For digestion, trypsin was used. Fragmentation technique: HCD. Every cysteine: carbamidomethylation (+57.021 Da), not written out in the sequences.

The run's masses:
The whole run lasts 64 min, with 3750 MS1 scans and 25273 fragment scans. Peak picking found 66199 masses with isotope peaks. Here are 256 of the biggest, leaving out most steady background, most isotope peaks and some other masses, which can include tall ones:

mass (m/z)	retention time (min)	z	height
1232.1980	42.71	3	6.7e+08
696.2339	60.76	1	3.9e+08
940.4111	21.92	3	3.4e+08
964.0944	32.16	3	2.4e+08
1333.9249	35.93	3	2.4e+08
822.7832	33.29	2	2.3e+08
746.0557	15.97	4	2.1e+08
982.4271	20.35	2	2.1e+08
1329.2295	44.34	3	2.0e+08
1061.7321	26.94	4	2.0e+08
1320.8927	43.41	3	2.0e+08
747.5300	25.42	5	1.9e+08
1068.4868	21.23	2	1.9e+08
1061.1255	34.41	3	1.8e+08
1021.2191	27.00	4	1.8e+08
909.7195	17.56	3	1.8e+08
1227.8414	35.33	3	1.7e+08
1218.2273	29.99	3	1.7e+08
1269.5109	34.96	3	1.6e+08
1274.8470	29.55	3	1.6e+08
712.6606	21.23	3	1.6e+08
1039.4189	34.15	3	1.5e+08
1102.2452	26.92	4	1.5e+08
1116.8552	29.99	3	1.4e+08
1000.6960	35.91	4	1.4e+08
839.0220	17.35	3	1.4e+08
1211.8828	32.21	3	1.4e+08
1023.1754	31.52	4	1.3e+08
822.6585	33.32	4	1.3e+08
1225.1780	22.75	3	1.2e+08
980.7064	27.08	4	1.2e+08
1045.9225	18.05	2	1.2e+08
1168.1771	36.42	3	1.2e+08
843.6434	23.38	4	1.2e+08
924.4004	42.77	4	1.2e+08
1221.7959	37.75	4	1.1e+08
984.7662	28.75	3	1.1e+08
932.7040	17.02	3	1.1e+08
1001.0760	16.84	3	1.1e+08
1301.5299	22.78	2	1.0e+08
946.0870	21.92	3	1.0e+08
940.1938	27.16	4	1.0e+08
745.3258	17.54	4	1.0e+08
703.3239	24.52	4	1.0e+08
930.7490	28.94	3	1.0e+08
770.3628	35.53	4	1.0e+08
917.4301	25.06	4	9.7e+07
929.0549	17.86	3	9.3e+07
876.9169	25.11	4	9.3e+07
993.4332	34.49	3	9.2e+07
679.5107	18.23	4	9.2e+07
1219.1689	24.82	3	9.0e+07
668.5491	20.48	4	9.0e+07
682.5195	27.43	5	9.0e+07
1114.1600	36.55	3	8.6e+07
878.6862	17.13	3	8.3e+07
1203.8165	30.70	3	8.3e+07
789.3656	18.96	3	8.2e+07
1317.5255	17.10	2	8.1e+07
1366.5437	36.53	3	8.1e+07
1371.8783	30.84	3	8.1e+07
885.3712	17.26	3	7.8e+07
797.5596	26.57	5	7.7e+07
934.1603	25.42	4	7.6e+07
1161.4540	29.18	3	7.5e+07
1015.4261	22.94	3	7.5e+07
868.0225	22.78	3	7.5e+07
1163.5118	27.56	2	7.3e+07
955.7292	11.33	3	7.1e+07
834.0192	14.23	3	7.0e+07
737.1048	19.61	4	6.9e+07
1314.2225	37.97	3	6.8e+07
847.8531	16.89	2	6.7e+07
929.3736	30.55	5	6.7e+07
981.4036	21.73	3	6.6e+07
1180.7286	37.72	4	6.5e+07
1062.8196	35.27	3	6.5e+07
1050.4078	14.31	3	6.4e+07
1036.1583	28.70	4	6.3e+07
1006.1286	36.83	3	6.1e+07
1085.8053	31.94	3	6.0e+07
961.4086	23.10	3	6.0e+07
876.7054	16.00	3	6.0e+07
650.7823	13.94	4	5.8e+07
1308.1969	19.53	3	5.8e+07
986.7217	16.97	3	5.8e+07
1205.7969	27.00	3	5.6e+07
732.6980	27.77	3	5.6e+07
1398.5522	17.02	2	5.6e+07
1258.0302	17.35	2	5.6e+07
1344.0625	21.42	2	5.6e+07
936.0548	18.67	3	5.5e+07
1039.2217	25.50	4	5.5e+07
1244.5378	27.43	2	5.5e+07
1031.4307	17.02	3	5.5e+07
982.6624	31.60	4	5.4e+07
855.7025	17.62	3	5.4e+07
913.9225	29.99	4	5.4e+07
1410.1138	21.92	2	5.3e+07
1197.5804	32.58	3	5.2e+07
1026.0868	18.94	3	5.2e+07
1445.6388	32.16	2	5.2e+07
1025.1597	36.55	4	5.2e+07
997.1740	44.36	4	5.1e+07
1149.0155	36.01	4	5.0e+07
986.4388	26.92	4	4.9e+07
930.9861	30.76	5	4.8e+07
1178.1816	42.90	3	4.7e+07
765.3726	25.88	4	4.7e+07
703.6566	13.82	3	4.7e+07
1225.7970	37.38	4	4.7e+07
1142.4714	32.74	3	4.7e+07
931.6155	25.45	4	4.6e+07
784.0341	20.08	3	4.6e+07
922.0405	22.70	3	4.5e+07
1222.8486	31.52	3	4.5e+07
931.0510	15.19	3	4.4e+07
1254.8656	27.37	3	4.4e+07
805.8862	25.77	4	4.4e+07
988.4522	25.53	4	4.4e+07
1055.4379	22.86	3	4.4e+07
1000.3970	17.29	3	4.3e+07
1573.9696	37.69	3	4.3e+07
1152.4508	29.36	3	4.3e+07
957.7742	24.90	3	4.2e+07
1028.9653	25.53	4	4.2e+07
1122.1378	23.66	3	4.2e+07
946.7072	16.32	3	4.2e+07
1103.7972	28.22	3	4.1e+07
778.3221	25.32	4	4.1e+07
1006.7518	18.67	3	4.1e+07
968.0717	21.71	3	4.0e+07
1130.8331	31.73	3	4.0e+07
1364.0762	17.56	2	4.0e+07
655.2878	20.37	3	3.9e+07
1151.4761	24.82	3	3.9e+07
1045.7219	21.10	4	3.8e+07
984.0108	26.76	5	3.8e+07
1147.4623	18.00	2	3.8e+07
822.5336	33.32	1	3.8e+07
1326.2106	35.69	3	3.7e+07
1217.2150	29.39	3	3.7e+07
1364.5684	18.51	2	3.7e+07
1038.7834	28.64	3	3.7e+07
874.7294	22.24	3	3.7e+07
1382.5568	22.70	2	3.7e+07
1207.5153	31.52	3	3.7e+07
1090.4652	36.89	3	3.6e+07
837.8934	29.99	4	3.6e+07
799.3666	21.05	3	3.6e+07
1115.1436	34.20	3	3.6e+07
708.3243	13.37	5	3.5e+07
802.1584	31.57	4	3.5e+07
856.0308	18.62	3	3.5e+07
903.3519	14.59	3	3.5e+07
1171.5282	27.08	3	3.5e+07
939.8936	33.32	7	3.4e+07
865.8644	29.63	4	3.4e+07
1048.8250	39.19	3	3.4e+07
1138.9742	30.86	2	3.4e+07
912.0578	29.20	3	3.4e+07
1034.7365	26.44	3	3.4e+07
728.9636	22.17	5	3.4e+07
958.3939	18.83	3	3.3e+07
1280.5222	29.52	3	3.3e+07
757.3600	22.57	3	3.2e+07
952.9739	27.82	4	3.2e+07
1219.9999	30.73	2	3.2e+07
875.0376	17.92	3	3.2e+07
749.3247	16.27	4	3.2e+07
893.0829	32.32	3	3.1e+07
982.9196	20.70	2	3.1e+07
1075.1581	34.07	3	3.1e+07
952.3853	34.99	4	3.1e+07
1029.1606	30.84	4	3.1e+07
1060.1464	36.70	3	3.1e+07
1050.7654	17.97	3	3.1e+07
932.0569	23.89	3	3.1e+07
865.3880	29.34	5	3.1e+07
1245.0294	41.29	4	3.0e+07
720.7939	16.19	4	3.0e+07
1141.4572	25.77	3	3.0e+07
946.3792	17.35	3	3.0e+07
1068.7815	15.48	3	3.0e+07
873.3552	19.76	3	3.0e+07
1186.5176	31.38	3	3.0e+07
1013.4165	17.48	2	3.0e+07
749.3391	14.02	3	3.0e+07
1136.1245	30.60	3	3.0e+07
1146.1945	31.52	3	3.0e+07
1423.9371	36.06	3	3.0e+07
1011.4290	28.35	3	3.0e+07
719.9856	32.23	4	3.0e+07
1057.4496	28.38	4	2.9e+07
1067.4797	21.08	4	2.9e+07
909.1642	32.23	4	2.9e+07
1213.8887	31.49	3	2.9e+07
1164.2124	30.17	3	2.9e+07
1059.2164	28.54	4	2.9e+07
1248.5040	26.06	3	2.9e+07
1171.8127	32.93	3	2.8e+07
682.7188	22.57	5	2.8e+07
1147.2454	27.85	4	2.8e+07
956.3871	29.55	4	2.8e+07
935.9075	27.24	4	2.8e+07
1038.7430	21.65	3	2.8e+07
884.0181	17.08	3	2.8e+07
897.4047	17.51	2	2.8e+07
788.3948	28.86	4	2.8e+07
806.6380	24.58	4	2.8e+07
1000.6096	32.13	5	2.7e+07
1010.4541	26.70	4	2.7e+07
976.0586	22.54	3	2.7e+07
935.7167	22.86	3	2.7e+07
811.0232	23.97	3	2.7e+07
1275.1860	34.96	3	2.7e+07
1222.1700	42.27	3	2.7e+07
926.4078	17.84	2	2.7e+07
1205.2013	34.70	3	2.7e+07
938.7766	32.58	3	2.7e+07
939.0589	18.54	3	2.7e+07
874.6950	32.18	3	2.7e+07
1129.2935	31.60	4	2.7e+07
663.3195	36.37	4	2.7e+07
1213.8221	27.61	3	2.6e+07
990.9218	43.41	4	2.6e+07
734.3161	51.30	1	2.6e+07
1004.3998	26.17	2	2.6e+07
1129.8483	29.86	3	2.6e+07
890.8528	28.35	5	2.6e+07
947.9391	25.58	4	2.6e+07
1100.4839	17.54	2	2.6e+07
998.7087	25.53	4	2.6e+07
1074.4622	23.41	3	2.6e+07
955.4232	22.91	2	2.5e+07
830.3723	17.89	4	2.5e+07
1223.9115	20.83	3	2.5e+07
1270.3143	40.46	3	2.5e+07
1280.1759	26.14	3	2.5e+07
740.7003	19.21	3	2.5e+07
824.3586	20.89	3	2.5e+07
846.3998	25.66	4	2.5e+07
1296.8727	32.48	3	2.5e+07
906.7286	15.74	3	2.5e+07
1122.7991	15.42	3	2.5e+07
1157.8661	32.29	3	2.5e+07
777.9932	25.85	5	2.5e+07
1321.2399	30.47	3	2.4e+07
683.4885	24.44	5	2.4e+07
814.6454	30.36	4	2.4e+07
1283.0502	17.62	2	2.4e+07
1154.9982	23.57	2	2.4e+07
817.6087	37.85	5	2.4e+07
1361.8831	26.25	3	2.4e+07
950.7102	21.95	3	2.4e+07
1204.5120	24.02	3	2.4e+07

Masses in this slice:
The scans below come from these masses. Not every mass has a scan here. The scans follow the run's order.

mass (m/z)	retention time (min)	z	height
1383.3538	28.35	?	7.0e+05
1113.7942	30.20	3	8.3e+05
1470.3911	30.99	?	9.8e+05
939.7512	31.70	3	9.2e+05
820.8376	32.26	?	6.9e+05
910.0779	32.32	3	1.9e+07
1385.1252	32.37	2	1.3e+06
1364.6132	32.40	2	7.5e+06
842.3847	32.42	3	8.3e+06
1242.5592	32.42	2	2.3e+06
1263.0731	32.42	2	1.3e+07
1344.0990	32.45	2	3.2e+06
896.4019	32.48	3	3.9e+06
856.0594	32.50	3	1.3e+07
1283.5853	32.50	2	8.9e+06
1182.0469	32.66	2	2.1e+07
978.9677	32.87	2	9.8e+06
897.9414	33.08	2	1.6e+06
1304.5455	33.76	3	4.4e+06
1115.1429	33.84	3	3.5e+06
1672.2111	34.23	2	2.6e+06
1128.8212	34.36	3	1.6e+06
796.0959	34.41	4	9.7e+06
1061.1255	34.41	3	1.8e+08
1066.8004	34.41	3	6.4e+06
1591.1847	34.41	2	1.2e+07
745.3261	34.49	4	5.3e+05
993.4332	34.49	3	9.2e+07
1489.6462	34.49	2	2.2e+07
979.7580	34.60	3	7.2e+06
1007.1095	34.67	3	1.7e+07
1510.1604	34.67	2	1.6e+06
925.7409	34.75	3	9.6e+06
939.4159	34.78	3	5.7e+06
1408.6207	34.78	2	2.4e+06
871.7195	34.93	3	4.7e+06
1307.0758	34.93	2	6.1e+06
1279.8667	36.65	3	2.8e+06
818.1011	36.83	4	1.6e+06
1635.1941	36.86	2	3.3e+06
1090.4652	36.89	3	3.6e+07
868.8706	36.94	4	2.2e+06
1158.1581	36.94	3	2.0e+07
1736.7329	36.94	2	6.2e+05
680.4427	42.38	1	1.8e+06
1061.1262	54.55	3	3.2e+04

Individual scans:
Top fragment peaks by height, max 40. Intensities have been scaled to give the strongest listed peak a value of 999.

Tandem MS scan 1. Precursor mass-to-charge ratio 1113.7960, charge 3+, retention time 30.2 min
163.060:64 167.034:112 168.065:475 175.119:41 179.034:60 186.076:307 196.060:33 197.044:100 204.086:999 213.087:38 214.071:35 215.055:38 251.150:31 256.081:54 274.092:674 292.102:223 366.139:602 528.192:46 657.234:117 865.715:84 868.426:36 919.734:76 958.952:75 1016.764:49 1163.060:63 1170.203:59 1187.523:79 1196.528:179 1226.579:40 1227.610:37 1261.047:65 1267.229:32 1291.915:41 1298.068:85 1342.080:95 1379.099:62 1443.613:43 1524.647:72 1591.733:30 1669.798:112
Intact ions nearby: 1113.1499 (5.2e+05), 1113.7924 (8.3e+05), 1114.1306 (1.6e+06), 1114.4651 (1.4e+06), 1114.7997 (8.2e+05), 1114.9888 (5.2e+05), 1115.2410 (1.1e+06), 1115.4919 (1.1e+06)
Ions assigned: none
Plausible peptides: unknown

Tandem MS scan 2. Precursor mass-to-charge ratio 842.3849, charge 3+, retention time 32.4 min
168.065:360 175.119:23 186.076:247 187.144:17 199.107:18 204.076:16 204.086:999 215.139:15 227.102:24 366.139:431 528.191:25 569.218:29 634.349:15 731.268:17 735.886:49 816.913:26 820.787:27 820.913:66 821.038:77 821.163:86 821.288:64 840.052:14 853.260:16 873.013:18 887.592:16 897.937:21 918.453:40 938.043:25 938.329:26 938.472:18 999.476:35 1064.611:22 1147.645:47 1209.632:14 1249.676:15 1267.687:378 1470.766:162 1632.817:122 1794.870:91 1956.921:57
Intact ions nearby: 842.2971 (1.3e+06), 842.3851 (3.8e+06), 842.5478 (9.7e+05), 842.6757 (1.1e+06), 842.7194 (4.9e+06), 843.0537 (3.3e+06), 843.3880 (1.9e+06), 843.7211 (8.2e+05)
Ions assigned: {"175.119": "y1 +R", "215.139": "b2 +TL", "187.144": "a2", "168.065": "HexNAc-2H2O oxonium", "186.076": "HexNAc-H2O oxonium", "204.086": "HexNAc oxonium", "366.139": "HexHexNAc oxonium", "528.191": "Hex2HexNAc oxonium", "634.349": "Y1²⁺", "735.886": "Y2²⁺", "816.913": "Y3²⁺", "897.937": "Y4²⁺", "1064.611": "Y0", "1267.687": "Y1", "1470.766": "Y2", "1632.817": "Y3", "1794.870": "Y4", "1956.921": "Y5"}
Plausible peptides:
1. TLTLFN[Glycan:HexNAc4Hex4]VTR, probability 0.90

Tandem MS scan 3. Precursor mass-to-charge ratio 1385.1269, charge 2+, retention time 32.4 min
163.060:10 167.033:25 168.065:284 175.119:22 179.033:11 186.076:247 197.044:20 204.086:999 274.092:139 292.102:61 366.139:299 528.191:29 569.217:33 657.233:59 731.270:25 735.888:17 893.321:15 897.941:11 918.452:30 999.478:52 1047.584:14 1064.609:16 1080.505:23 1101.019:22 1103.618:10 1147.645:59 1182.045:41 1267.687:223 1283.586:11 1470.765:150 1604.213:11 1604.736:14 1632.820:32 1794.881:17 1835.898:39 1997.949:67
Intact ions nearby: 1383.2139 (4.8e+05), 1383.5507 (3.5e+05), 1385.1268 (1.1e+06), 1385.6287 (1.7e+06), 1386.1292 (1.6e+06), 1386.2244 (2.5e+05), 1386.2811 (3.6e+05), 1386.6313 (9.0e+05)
Ions assigned: none
Plausible peptides: unidentified

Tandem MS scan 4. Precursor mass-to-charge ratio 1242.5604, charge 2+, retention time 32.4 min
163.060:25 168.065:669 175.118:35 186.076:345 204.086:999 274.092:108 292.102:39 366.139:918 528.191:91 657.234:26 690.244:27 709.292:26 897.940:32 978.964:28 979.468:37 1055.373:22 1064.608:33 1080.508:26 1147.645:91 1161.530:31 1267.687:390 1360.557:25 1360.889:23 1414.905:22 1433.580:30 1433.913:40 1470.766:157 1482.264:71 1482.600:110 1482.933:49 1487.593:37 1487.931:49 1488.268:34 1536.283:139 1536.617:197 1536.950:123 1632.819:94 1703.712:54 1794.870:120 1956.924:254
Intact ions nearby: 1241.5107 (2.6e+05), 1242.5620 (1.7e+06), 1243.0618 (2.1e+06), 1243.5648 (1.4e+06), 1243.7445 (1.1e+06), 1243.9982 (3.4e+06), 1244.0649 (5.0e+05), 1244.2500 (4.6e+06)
Ions assigned: none
Plausible peptides: unknown

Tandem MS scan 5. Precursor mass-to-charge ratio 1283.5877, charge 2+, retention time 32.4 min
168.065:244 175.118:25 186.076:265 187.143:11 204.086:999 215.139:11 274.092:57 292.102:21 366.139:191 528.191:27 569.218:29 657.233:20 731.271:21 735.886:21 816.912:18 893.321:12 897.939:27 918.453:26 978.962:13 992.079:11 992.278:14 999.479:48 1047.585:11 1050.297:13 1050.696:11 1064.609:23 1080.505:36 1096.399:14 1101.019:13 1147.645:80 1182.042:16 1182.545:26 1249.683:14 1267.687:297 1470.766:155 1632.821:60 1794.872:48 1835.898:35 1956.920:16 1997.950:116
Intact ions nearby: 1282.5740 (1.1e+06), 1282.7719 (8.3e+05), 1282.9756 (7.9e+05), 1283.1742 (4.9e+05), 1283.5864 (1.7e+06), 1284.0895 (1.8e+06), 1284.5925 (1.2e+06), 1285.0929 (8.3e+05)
Ions assigned: {"175.118": "y1 +R", "215.139": "b2 +TL", "187.143": "a2", "168.065": "HexNAc-2H2O oxonium", "186.076": "HexNAc-H2O oxonium", "204.086": "HexNAc oxonium", "366.139": "HexHexNAc oxonium", "528.191": "Hex2HexNAc oxonium", "735.886": "Y2²⁺", "816.912": "Y3²⁺", "897.939": "Y4²⁺", "978.962": "Y5²⁺", "1064.609": "Y0", "1267.687": "Y1", "1470.766": "Y2", "1632.821": "Y3", "1794.872": "Y4", "1956.920": "Y5"}
Plausible peptides:
1. TLTLFNVTR carrying about 1502 Da of N-glycan of unsettled composition, probability 0.90

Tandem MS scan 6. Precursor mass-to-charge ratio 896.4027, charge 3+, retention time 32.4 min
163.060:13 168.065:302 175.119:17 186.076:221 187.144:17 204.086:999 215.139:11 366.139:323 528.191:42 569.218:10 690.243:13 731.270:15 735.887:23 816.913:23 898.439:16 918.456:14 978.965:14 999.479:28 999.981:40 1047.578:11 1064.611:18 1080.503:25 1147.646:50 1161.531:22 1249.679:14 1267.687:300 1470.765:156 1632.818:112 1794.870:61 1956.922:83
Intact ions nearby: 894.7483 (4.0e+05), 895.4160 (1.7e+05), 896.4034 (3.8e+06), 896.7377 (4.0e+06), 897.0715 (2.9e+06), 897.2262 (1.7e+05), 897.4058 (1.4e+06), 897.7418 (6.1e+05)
Ions assigned: {"175.119": "y1 +R", "215.139": "b2 +TL", "187.144": "a2", "168.065": "HexNAc-2H2O oxonium", "186.076": "HexNAc-H2O oxonium", "204.086": "HexNAc oxonium", "366.139": "HexHexNAc oxonium", "528.191": "Hex2HexNAc oxonium", "735.887": "Y2²⁺", "816.913": "Y3²⁺", "978.965": "Y5²⁺", "1064.611": "Y0", "1267.687": "Y1", "1470.765": "Y2", "1632.818": "Y3", "1794.870": "Y4", "1956.922": "Y5"}
Plausible peptides:
1. TLTLFN[Glycan:HexNAc4Hex5]VTR, probability 0.90

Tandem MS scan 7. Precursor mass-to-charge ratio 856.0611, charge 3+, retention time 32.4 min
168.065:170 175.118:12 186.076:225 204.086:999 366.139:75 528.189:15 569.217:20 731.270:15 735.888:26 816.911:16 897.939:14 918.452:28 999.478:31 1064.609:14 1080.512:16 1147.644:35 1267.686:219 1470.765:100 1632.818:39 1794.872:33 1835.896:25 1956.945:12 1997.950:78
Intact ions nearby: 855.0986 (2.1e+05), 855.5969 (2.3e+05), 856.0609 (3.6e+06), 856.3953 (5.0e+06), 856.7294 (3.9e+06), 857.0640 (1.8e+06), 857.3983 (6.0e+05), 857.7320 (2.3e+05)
Ions assigned: none
Plausible peptides: unknown

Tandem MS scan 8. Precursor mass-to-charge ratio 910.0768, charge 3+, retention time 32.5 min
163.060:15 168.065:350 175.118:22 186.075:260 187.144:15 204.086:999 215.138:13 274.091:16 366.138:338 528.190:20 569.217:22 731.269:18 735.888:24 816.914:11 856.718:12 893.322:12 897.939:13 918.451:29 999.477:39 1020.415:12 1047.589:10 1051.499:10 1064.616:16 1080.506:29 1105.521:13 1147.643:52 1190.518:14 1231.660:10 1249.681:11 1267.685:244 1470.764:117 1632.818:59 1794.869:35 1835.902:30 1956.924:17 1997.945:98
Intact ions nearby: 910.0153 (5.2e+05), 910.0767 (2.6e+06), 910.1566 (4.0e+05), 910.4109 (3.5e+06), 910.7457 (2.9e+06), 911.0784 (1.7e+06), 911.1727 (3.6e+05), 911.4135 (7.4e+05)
Ions assigned: {"175.118": "y1 +R", "215.138": "b2 +TL", "187.144": "a2", "168.065": "HexNAc-2H2O oxonium", "186.075": "HexNAc-H2O oxonium", "204.086": "HexNAc oxonium", "366.138": "HexHexNAc oxonium", "528.190": "Hex2HexNAc oxonium", "735.888": "Y2²⁺", "816.914": "Y3²⁺", "897.939": "Y4²⁺", "1064.616": "Y0", "1267.685": "Y1", "1470.764": "Y2", "1632.818": "Y3", "1794.869": "Y4", "1956.924": "Y5"}
Plausible peptides:
1. TLTLFN[Glycan:HexNAc5Hex4]VTR, probability 0.90

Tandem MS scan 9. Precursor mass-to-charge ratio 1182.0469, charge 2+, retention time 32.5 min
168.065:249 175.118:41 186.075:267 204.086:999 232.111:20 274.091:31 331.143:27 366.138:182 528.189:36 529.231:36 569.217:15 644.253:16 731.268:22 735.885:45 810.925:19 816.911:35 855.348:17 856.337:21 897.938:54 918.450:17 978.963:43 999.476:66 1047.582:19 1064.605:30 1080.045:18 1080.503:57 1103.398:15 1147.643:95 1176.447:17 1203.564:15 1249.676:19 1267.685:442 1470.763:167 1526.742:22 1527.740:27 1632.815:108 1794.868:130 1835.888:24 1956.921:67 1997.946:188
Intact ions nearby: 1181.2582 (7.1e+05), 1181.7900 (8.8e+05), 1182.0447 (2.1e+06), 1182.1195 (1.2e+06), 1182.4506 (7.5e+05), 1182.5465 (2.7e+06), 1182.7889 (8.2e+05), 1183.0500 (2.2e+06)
Ions assigned: none
Plausible peptides: no confident match

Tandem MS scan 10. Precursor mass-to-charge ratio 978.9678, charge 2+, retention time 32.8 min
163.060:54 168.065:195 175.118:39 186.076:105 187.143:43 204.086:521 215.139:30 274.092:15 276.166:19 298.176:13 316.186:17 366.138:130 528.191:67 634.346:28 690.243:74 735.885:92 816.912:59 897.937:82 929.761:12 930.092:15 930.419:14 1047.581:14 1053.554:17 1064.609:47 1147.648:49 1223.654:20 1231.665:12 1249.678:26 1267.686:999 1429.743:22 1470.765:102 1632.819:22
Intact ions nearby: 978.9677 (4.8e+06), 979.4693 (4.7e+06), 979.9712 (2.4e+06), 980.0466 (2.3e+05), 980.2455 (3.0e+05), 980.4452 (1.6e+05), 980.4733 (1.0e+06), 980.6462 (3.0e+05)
Ions assigned: {"175.118": "y1 +R", "276.166": "y2 +T", "215.139": "b2 +TL", "316.186": "b3 +T", "298.176": "b3-H2O", "187.143": "a2", "168.065": "HexNAc-2H2O oxonium", "186.076": "HexNAc-H2O oxonium", "204.086": "HexNAc oxonium", "366.138": "HexHexNAc oxonium", "528.191": "Hex2HexNAc oxonium", "634.346": "Y1²⁺", "735.885": "Y2²⁺", "816.912": "Y3²⁺", "897.937": "Y4²⁺", "1064.609": "Y0", "1267.686": "Y1", "1470.765": "Y2", "1632.819": "Y3"}
Plausible peptides:
1. TLTLFN[Glycan:HexNAc2Hex3]VTR, probability 0.90

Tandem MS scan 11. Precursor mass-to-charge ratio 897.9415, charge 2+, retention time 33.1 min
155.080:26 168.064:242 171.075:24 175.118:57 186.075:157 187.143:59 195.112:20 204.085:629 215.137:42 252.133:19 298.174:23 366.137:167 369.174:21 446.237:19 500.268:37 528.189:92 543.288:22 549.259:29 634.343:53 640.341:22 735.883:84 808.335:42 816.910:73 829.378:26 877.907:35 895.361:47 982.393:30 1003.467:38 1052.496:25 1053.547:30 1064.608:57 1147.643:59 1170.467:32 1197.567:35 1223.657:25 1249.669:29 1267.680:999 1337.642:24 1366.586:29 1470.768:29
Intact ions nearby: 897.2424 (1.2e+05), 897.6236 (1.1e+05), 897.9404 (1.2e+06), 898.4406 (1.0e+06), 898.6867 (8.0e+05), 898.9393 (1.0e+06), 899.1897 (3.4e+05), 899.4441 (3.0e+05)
Ions assigned: {"175.118": "y1 +R", "215.137": "b2 +TL", "298.174": "b3-H2O", "187.143": "a2", "168.064": "HexNAc-2H2O oxonium", "186.075": "HexNAc-H2O oxonium", "204.085": "HexNAc oxonium", "366.137": "HexHexNAc oxonium", "528.189": "Hex2HexNAc oxonium", "634.343": "Y1²⁺", "735.883": "Y2²⁺", "816.910": "Y3²⁺", "1064.608": "Y0", "1267.680": "Y1", "1470.768": "Y2"}
Plausible peptides:
1. TLTLFN[Glycan:HexNAc2Hex2]VTR, probability 0.90

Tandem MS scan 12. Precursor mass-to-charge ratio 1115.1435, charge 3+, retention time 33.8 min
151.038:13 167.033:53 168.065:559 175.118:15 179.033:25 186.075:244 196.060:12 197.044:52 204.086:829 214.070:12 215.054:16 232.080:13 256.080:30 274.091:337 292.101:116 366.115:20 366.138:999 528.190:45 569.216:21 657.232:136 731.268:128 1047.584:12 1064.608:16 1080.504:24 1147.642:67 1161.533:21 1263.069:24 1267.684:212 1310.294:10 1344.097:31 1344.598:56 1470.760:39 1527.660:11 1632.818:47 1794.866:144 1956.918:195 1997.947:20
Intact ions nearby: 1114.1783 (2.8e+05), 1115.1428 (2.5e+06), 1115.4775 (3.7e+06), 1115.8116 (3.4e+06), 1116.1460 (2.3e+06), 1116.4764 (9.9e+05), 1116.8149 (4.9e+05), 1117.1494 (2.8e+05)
Ions assigned: none
Plausible peptides: no peptide assigned

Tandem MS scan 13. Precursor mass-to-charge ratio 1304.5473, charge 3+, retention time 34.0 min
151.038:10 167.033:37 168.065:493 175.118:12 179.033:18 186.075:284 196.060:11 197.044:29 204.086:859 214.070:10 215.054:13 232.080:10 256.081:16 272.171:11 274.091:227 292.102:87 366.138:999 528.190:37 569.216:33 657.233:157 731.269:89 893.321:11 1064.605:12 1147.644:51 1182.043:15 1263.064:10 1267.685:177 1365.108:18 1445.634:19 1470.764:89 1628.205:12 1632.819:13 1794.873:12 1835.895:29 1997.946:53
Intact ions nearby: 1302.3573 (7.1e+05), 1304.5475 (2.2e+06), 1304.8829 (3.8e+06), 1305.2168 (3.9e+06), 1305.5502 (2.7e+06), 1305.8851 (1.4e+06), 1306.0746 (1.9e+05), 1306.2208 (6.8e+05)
Ions assigned: none
Plausible peptides: not identified

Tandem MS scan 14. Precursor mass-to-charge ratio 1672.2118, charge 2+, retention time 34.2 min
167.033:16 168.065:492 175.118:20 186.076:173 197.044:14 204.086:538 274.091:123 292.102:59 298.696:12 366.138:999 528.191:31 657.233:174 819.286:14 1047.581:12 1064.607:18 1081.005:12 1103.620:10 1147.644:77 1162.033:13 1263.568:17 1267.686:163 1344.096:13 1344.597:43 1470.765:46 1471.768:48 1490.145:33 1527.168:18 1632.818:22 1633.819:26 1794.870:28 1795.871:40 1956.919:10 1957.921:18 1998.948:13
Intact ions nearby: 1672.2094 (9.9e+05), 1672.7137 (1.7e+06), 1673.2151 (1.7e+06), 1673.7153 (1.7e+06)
Ions assigned: none
Plausible peptides: unassigned

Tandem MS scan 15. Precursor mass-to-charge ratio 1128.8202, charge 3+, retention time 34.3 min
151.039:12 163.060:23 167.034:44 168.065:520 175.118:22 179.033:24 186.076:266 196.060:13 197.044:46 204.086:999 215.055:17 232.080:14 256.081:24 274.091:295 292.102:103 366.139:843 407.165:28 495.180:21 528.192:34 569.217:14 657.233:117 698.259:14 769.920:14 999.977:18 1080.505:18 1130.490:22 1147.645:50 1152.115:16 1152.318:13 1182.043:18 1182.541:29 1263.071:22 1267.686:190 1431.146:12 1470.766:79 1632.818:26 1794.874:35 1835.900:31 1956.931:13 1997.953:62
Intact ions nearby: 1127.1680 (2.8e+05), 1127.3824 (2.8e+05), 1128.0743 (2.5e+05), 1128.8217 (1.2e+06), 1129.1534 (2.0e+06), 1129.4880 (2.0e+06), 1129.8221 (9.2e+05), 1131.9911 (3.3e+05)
Ions assigned: none
Plausible peptides: no confident match

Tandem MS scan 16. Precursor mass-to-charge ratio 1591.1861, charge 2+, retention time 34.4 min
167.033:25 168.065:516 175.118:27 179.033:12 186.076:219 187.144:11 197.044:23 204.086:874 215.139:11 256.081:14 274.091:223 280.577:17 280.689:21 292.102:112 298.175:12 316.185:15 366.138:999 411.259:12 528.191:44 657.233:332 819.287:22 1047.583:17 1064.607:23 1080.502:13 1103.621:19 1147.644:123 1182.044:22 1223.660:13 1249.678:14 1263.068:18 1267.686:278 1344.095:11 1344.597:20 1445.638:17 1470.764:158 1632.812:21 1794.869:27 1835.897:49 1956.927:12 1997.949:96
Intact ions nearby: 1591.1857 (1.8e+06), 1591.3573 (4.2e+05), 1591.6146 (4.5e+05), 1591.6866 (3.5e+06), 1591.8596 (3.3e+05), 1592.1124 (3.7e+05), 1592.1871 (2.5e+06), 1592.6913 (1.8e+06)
Ions assigned: {"175.118": "y1 +R", "215.139": "b2 +TL", "316.185": "b3 +T", "298.175": "b3-H2O", "411.259": "b4-H2O", "187.144": "a2", "168.065": "HexNAc-2H2O oxonium", "186.076": "HexNAc-H2O oxonium", "204.086": "HexNAc oxonium", "274.091": "NeuAc-H2O oxonium", "292.102": "NeuAc oxonium", "366.138": "HexHexNAc oxonium", "528.191": "Hex2HexNAc oxonium", "657.233": "HexHexNAcNeuAc oxonium", "1064.607": "Y0", "1267.686": "Y1", "1470.764": "Y2", "1632.812": "Y3", "1794.869": "Y4", "1956.927": "Y5"}
Plausible peptides:
1. TLTLFN[Glycan:HexNAc5Hex5NeuAc1]VTR, probability 0.90

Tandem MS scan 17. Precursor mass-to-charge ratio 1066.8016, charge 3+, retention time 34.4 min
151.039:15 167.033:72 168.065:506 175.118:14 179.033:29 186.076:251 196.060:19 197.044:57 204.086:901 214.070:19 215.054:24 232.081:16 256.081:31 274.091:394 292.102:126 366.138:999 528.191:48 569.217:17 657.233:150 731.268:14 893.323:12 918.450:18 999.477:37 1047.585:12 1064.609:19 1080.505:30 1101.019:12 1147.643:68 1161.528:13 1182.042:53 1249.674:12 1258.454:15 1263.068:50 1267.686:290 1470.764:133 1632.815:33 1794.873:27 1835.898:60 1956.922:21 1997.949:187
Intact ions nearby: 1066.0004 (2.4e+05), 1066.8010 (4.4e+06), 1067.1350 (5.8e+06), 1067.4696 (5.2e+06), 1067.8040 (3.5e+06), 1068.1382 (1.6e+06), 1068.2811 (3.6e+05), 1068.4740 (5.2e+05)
Ions assigned: none
Plausible peptides: no confident match

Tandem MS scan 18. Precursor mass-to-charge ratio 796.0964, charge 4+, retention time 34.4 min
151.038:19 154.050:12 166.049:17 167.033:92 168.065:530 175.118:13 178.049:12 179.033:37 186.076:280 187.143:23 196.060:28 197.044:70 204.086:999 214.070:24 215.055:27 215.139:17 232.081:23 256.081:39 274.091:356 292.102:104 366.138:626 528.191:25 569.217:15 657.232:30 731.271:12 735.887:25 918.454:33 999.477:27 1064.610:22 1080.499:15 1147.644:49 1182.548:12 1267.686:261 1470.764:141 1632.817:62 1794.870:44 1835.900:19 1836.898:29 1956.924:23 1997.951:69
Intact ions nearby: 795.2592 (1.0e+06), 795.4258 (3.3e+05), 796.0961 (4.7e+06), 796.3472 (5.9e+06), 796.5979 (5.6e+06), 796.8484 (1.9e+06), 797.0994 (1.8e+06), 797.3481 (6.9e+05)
Ions assigned: {"175.118": "y1 +R", "215.139": "b2 +TL", "187.143": "a2", "168.065": "HexNAc-2H2O oxonium", "186.076": "HexNAc-H2O oxonium", "204.086": "HexNAc oxonium", "274.091": "NeuAc-H2O oxonium", "292.102": "NeuAc oxonium", "366.138": "HexHexNAc oxonium", "528.191": "Hex2HexNAc oxonium", "657.232": "HexHexNAcNeuAc oxonium", "735.887": "Y2²⁺", "1064.610": "Y0", "1267.686": "Y1", "1470.764": "Y2", "1632.817": "Y3", "1794.870": "Y4", "1956.924": "Y5"}
Plausible peptides:
1. TLTLFN[Glycan:HexNAc5Hex5NeuAc1]VTR, probability 0.90

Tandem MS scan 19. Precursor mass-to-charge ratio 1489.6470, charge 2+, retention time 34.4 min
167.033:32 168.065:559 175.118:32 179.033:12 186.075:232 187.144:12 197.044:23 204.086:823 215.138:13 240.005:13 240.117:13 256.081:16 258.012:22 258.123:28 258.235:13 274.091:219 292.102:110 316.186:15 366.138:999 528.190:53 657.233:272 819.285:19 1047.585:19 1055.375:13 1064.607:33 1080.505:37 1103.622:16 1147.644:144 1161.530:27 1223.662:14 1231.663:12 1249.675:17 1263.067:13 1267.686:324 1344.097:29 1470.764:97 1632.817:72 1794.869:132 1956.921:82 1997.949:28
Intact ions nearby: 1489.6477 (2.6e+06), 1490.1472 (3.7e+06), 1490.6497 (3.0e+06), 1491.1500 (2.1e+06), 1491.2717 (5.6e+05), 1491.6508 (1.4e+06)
Ions assigned: {"175.118": "y1 +R", "215.138": "b2 +TL", "316.186": "b3 +T", "187.144": "a2", "168.065": "HexNAc-2H2O oxonium", "186.075": "HexNAc-H2O oxonium", "204.086": "HexNAc oxonium", "274.091": "NeuAc-H2O oxonium", "292.102": "NeuAc oxonium", "366.138": "HexHexNAc oxonium", "528.190": "Hex2HexNAc oxonium", "657.233": "HexHexNAcNeuAc oxonium", "1064.607": "Y0", "1267.686": "Y1", "1470.764": "Y2", "1632.817": "Y3", "1794.869": "Y4", "1956.921": "Y5"}
Plausible peptides:
1. TLTLFN[Glycan:HexNAc4Hex5NeuAc1]VTR, probability 0.90

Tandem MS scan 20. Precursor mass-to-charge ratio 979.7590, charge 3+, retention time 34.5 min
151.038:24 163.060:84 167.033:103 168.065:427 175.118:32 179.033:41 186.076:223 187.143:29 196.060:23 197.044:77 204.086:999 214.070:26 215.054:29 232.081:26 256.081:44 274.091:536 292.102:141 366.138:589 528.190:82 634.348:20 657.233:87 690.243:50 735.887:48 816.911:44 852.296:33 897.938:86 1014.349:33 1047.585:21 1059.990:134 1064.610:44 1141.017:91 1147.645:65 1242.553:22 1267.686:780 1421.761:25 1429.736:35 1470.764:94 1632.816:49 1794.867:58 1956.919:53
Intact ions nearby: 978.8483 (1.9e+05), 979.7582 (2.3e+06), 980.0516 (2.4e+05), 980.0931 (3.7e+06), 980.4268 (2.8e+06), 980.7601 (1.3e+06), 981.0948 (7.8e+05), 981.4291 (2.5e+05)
Ions assigned: none
Plausible peptides: unknown

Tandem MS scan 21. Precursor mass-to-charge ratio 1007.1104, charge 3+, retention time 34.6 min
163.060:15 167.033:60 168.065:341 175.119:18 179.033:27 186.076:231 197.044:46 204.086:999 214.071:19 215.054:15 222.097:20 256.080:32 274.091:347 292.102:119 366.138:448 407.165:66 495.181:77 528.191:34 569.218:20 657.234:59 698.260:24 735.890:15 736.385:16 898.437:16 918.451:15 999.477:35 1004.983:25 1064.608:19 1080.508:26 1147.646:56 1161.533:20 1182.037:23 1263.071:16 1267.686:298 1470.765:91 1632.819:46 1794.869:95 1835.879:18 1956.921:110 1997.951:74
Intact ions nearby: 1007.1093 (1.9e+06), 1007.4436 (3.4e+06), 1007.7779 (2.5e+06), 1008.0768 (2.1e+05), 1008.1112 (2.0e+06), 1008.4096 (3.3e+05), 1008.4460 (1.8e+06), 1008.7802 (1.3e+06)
Ions assigned: none
Plausible peptides: unidentified

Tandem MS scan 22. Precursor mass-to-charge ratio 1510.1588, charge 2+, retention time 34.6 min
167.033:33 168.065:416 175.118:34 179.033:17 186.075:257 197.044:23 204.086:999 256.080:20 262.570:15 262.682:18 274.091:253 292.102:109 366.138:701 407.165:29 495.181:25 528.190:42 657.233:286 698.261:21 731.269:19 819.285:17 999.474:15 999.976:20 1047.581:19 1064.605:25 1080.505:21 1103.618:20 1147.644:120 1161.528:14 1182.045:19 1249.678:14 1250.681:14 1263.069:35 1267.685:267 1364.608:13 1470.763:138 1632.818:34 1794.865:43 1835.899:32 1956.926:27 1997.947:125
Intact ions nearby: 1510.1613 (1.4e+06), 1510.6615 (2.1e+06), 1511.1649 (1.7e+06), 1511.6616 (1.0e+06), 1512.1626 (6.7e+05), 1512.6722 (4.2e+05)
Ions assigned: none
Plausible peptides: no reliable match

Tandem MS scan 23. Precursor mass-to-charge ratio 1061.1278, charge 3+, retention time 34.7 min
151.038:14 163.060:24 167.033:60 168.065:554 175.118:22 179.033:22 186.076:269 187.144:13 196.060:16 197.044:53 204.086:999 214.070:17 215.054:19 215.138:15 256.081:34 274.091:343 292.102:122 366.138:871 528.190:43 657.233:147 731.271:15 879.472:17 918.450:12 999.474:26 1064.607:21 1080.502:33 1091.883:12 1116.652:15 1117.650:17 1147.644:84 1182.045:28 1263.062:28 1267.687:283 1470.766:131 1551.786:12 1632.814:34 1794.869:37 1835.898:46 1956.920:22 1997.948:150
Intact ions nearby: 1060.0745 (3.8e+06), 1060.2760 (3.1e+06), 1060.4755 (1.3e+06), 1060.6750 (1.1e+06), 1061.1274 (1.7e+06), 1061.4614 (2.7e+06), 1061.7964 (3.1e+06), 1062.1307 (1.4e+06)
Ions assigned: {"175.118": "y1 +R", "215.138": "b2 +TL", "187.144": "a2", "168.065": "HexNAc-2H2O oxonium", "186.076": "HexNAc-H2O oxonium", "204.086": "HexNAc oxonium", "274.091": "NeuAc-H2O oxonium", "292.102": "NeuAc oxonium", "366.138": "HexHexNAc oxonium", "528.190": "Hex2HexNAc oxonium", "657.233": "HexHexNAcNeuAc oxonium", "1064.607": "Y0", "1267.687": "Y1", "1470.766": "Y2", "1632.814": "Y3", "1794.869": "Y4", "1956.920": "Y5"}
Plausible peptides:
1. TLTLFN[Glycan:HexNAc5Hex5NeuAc1]VTR, probability 0.90

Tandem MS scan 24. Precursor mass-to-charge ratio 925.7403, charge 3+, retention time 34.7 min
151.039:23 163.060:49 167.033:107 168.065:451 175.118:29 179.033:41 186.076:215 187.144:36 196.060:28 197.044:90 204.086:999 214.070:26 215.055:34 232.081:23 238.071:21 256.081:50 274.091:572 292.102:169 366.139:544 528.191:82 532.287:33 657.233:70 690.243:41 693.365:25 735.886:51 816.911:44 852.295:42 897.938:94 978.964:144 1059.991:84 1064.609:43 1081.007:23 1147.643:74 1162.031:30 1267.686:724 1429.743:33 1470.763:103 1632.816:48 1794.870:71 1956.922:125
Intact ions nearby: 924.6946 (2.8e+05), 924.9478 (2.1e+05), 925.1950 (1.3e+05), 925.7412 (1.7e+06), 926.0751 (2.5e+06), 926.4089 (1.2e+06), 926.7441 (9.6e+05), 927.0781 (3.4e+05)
Ions assigned: none
Plausible peptides: no confident match

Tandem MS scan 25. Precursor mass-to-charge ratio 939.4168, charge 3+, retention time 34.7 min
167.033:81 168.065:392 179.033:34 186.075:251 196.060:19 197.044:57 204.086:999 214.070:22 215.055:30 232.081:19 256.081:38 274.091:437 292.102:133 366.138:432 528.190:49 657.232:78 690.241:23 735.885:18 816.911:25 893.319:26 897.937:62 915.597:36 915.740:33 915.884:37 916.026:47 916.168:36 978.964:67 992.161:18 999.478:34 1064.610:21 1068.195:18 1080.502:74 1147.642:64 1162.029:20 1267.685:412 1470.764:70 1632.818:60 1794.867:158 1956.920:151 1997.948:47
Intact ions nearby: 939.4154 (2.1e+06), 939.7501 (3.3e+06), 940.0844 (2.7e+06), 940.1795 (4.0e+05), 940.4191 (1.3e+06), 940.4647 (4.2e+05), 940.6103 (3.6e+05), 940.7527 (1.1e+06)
Ions assigned: none
Plausible peptides: no reliable match

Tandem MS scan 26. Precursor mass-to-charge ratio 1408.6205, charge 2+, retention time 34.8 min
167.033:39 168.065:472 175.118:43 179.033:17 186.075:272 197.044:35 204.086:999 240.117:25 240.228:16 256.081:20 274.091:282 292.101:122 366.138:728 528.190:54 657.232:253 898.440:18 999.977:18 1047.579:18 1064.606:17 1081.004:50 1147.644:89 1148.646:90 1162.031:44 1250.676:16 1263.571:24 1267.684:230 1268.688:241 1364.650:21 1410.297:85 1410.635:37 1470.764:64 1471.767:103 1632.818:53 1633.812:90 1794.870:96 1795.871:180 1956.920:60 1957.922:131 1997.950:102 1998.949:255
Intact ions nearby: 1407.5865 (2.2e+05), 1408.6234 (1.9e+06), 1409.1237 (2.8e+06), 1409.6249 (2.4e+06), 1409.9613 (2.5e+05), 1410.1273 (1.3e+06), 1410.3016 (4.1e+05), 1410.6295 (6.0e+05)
Ions assigned: none
Plausible peptides: unassigned

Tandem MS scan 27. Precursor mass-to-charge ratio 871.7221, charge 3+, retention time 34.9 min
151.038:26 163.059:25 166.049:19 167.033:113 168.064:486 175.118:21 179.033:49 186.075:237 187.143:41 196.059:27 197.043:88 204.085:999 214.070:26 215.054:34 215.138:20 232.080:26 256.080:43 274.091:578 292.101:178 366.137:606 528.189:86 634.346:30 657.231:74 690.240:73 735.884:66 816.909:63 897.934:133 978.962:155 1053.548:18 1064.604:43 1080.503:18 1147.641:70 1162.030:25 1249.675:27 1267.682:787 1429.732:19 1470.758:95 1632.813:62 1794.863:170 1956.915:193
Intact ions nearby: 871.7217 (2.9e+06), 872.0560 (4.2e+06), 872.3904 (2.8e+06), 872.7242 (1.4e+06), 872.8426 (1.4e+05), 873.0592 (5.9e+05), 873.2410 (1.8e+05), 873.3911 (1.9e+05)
Ions assigned: {"175.118": "y1 +R", "215.138": "b2 +TL", "187.143": "a2", "168.064": "HexNAc-2H2O oxonium", "186.075": "HexNAc-H2O oxonium", "204.085": "HexNAc oxonium", "274.091": "NeuAc-H2O oxonium", "292.101": "NeuAc oxonium", "366.137": "HexHexNAc oxonium", "528.189": "Hex2HexNAc oxonium", "634.346": "Y1²⁺", "657.231": "HexHexNAcNeuAc oxonium", "735.884": "Y2²⁺", "816.909": "Y3²⁺", "897.934": "Y4²⁺", "978.962": "Y5²⁺", "1064.604": "Y0", "1267.682": "Y1", "1470.758": "Y2", "1632.813": "Y3", "1794.863": "Y4", "1956.915": "Y5"}
Plausible peptides:
1. TLTLFN[Glycan:HexNAc3Hex4NeuAc1]VTR, probability 0.90

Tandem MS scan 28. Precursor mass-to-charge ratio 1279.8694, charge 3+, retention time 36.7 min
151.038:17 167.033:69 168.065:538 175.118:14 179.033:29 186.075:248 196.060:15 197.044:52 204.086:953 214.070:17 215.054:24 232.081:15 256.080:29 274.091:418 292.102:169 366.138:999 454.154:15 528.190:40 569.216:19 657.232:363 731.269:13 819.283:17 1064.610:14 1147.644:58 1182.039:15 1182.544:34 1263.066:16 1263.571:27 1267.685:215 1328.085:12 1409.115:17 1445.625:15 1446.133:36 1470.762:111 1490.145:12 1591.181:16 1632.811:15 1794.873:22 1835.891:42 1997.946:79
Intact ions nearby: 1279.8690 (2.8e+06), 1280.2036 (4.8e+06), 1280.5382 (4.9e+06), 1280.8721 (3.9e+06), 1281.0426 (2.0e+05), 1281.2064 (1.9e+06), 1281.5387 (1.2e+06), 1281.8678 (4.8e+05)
Ions assigned: none
Plausible peptides: unknown

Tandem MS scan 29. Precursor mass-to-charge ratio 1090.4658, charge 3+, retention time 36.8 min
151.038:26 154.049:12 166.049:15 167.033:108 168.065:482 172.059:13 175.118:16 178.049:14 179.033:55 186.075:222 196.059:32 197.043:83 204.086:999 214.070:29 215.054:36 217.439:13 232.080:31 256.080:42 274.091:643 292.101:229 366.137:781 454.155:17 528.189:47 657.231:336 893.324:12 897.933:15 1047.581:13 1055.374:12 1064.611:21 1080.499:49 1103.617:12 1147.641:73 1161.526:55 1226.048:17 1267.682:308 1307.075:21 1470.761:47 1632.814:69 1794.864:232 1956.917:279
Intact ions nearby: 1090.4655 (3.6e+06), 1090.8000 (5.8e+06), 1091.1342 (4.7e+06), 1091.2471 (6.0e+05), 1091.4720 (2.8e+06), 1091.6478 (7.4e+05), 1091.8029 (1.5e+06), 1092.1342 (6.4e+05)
Ions assigned: none
Plausible peptides: unidentified

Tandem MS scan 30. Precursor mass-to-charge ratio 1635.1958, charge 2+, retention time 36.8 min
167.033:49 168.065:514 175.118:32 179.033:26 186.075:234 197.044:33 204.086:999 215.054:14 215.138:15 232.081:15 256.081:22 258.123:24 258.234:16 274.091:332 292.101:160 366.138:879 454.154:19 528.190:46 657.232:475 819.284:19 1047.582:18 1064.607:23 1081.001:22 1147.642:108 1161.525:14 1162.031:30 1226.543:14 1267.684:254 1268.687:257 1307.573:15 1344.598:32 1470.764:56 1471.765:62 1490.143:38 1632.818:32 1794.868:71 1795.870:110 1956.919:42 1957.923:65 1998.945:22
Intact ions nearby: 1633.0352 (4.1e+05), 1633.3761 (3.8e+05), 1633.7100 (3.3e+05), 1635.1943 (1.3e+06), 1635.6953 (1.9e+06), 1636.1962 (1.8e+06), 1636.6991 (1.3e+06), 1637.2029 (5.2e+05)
Ions assigned: {"175.118": "y1 +R", "215.138": "b2 +TL", "168.065": "HexNAc-2H2O oxonium", "186.075": "HexNAc-H2O oxonium", "204.086": "HexNAc oxonium", "274.091": "NeuAc-H2O oxonium", "292.101": "NeuAc oxonium", "366.138": "HexHexNAc oxonium", "528.190": "Hex2HexNAc oxonium", "657.232": "HexHexNAcNeuAc oxonium", "1064.607": "Y0", "1267.684": "Y1", "1470.764": "Y2", "1632.818": "Y3", "1794.868": "Y4", "1956.919": "Y5", "1268.687": "Y1 M+1", "1471.765": "Y2 M+1", "1795.870": "Y4 M+1", "1957.923": "Y5 M+1"}
Plausible peptides:
1. TLTLFN[Glycan:HexNAc4Hex5NeuAc2]VTR, probability 0.90

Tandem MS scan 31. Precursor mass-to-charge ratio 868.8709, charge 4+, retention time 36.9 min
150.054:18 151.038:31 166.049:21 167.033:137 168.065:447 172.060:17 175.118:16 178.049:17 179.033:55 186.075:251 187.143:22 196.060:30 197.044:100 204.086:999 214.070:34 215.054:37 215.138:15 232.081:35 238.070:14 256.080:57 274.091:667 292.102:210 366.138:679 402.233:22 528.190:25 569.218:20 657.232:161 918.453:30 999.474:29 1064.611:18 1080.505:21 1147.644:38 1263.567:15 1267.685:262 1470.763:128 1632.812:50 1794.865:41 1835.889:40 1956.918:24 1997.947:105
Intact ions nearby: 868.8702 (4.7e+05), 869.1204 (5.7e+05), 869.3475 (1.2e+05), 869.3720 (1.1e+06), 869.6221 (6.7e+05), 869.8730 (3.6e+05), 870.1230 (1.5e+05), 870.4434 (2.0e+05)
Ions assigned: {"175.118": "y1 +R", "215.138": "b2 +TL", "187.143": "a2", "168.065": "HexNAc-2H2O oxonium", "186.075": "HexNAc-H2O oxonium", "204.086": "HexNAc oxonium", "274.091": "NeuAc-H2O oxonium", "292.102": "NeuAc oxonium", "366.138": "HexHexNAc oxonium", "528.190": "Hex2HexNAc oxonium", "657.232": "HexHexNAcNeuAc oxonium", "1064.611": "Y0", "1267.685": "Y1", "1470.763": "Y2", "1632.812": "Y3", "1794.865": "Y4", "1956.918": "Y5"}
Plausible peptides:
1. TLTLFN[Glycan:HexNAc5Hex5NeuAc2]VTR, probability 0.90

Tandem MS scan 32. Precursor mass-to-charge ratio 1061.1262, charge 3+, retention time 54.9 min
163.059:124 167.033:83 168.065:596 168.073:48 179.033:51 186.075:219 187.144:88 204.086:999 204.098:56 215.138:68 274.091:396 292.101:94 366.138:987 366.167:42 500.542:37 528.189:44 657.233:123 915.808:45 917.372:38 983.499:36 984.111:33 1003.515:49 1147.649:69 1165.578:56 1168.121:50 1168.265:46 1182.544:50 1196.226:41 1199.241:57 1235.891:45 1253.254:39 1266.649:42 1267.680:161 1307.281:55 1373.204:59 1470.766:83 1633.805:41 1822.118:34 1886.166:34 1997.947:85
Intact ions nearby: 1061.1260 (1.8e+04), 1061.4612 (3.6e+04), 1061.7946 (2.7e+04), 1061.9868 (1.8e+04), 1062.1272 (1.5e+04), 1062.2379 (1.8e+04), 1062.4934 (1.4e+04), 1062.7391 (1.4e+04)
Ions assigned: none
Plausible peptides: no peptide assigned

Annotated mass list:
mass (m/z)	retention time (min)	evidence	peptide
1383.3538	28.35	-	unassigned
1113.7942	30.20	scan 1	unassigned
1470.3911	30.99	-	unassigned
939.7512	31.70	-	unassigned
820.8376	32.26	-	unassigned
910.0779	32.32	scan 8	TLTLFN[Glycan:HexNAc5Hex4]VTR
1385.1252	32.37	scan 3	unassigned
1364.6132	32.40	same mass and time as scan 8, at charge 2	TLTLFN[Glycan:HexNAc5Hex4]VTR
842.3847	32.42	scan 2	TLTLFN[Glycan:HexNAc4Hex4]VTR
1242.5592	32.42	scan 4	unassigned
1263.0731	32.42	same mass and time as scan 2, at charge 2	TLTLFN[Glycan:HexNAc4Hex4]VTR
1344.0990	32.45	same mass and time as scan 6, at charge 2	TLTLFN[Glycan:HexNAc4Hex5]VTR
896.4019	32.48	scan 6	TLTLFN[Glycan:HexNAc4Hex5]VTR
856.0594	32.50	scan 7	unassigned
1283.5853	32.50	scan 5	TLTLFNVTR plus an N-glycan near 1502 Da; its composition is open
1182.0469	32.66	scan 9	unassigned
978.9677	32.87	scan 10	TLTLFN[Glycan:HexNAc2Hex3]VTR
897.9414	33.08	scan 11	TLTLFN[Glycan:HexNAc2Hex2]VTR
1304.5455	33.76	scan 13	unassigned
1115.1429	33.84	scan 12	unassigned
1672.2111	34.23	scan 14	unassigned
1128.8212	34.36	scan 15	unassigned
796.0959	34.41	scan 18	TLTLFN[Glycan:HexNAc5Hex5NeuAc1]VTR
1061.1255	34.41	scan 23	TLTLFN[Glycan:HexNAc5Hex5NeuAc1]VTR
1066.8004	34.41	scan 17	unassigned
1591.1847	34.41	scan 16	TLTLFN[Glycan:HexNAc5Hex5NeuAc1]VTR
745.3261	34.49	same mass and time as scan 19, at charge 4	TLTLFN[Glycan:HexNAc4Hex5NeuAc1]VTR
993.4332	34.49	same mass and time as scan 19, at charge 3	TLTLFN[Glycan:HexNAc4Hex5NeuAc1]VTR
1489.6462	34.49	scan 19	TLTLFN[Glycan:HexNAc4Hex5NeuAc1]VTR
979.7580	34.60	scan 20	unassigned
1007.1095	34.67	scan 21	unassigned
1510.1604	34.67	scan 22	unassigned
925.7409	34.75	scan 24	unassigned
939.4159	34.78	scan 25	unassigned
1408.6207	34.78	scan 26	unassigned
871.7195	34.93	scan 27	TLTLFN[Glycan:HexNAc3Hex4NeuAc1]VTR
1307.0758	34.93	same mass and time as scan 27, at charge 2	TLTLFN[Glycan:HexNAc3Hex4NeuAc1]VTR
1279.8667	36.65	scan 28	unassigned
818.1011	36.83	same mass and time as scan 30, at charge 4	TLTLFN[Glycan:HexNAc4Hex5NeuAc2]VTR
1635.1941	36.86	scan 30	TLTLFN[Glycan:HexNAc4Hex5NeuAc2]VTR
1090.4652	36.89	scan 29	unassigned
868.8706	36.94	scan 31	TLTLFN[Glycan:HexNAc5Hex5NeuAc2]VTR
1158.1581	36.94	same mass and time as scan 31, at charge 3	TLTLFN[Glycan:HexNAc5Hex5NeuAc2]VTR
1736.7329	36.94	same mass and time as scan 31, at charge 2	TLTLFN[Glycan:HexNAc5Hex5NeuAc2]VTR
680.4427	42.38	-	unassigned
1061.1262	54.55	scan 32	unassigned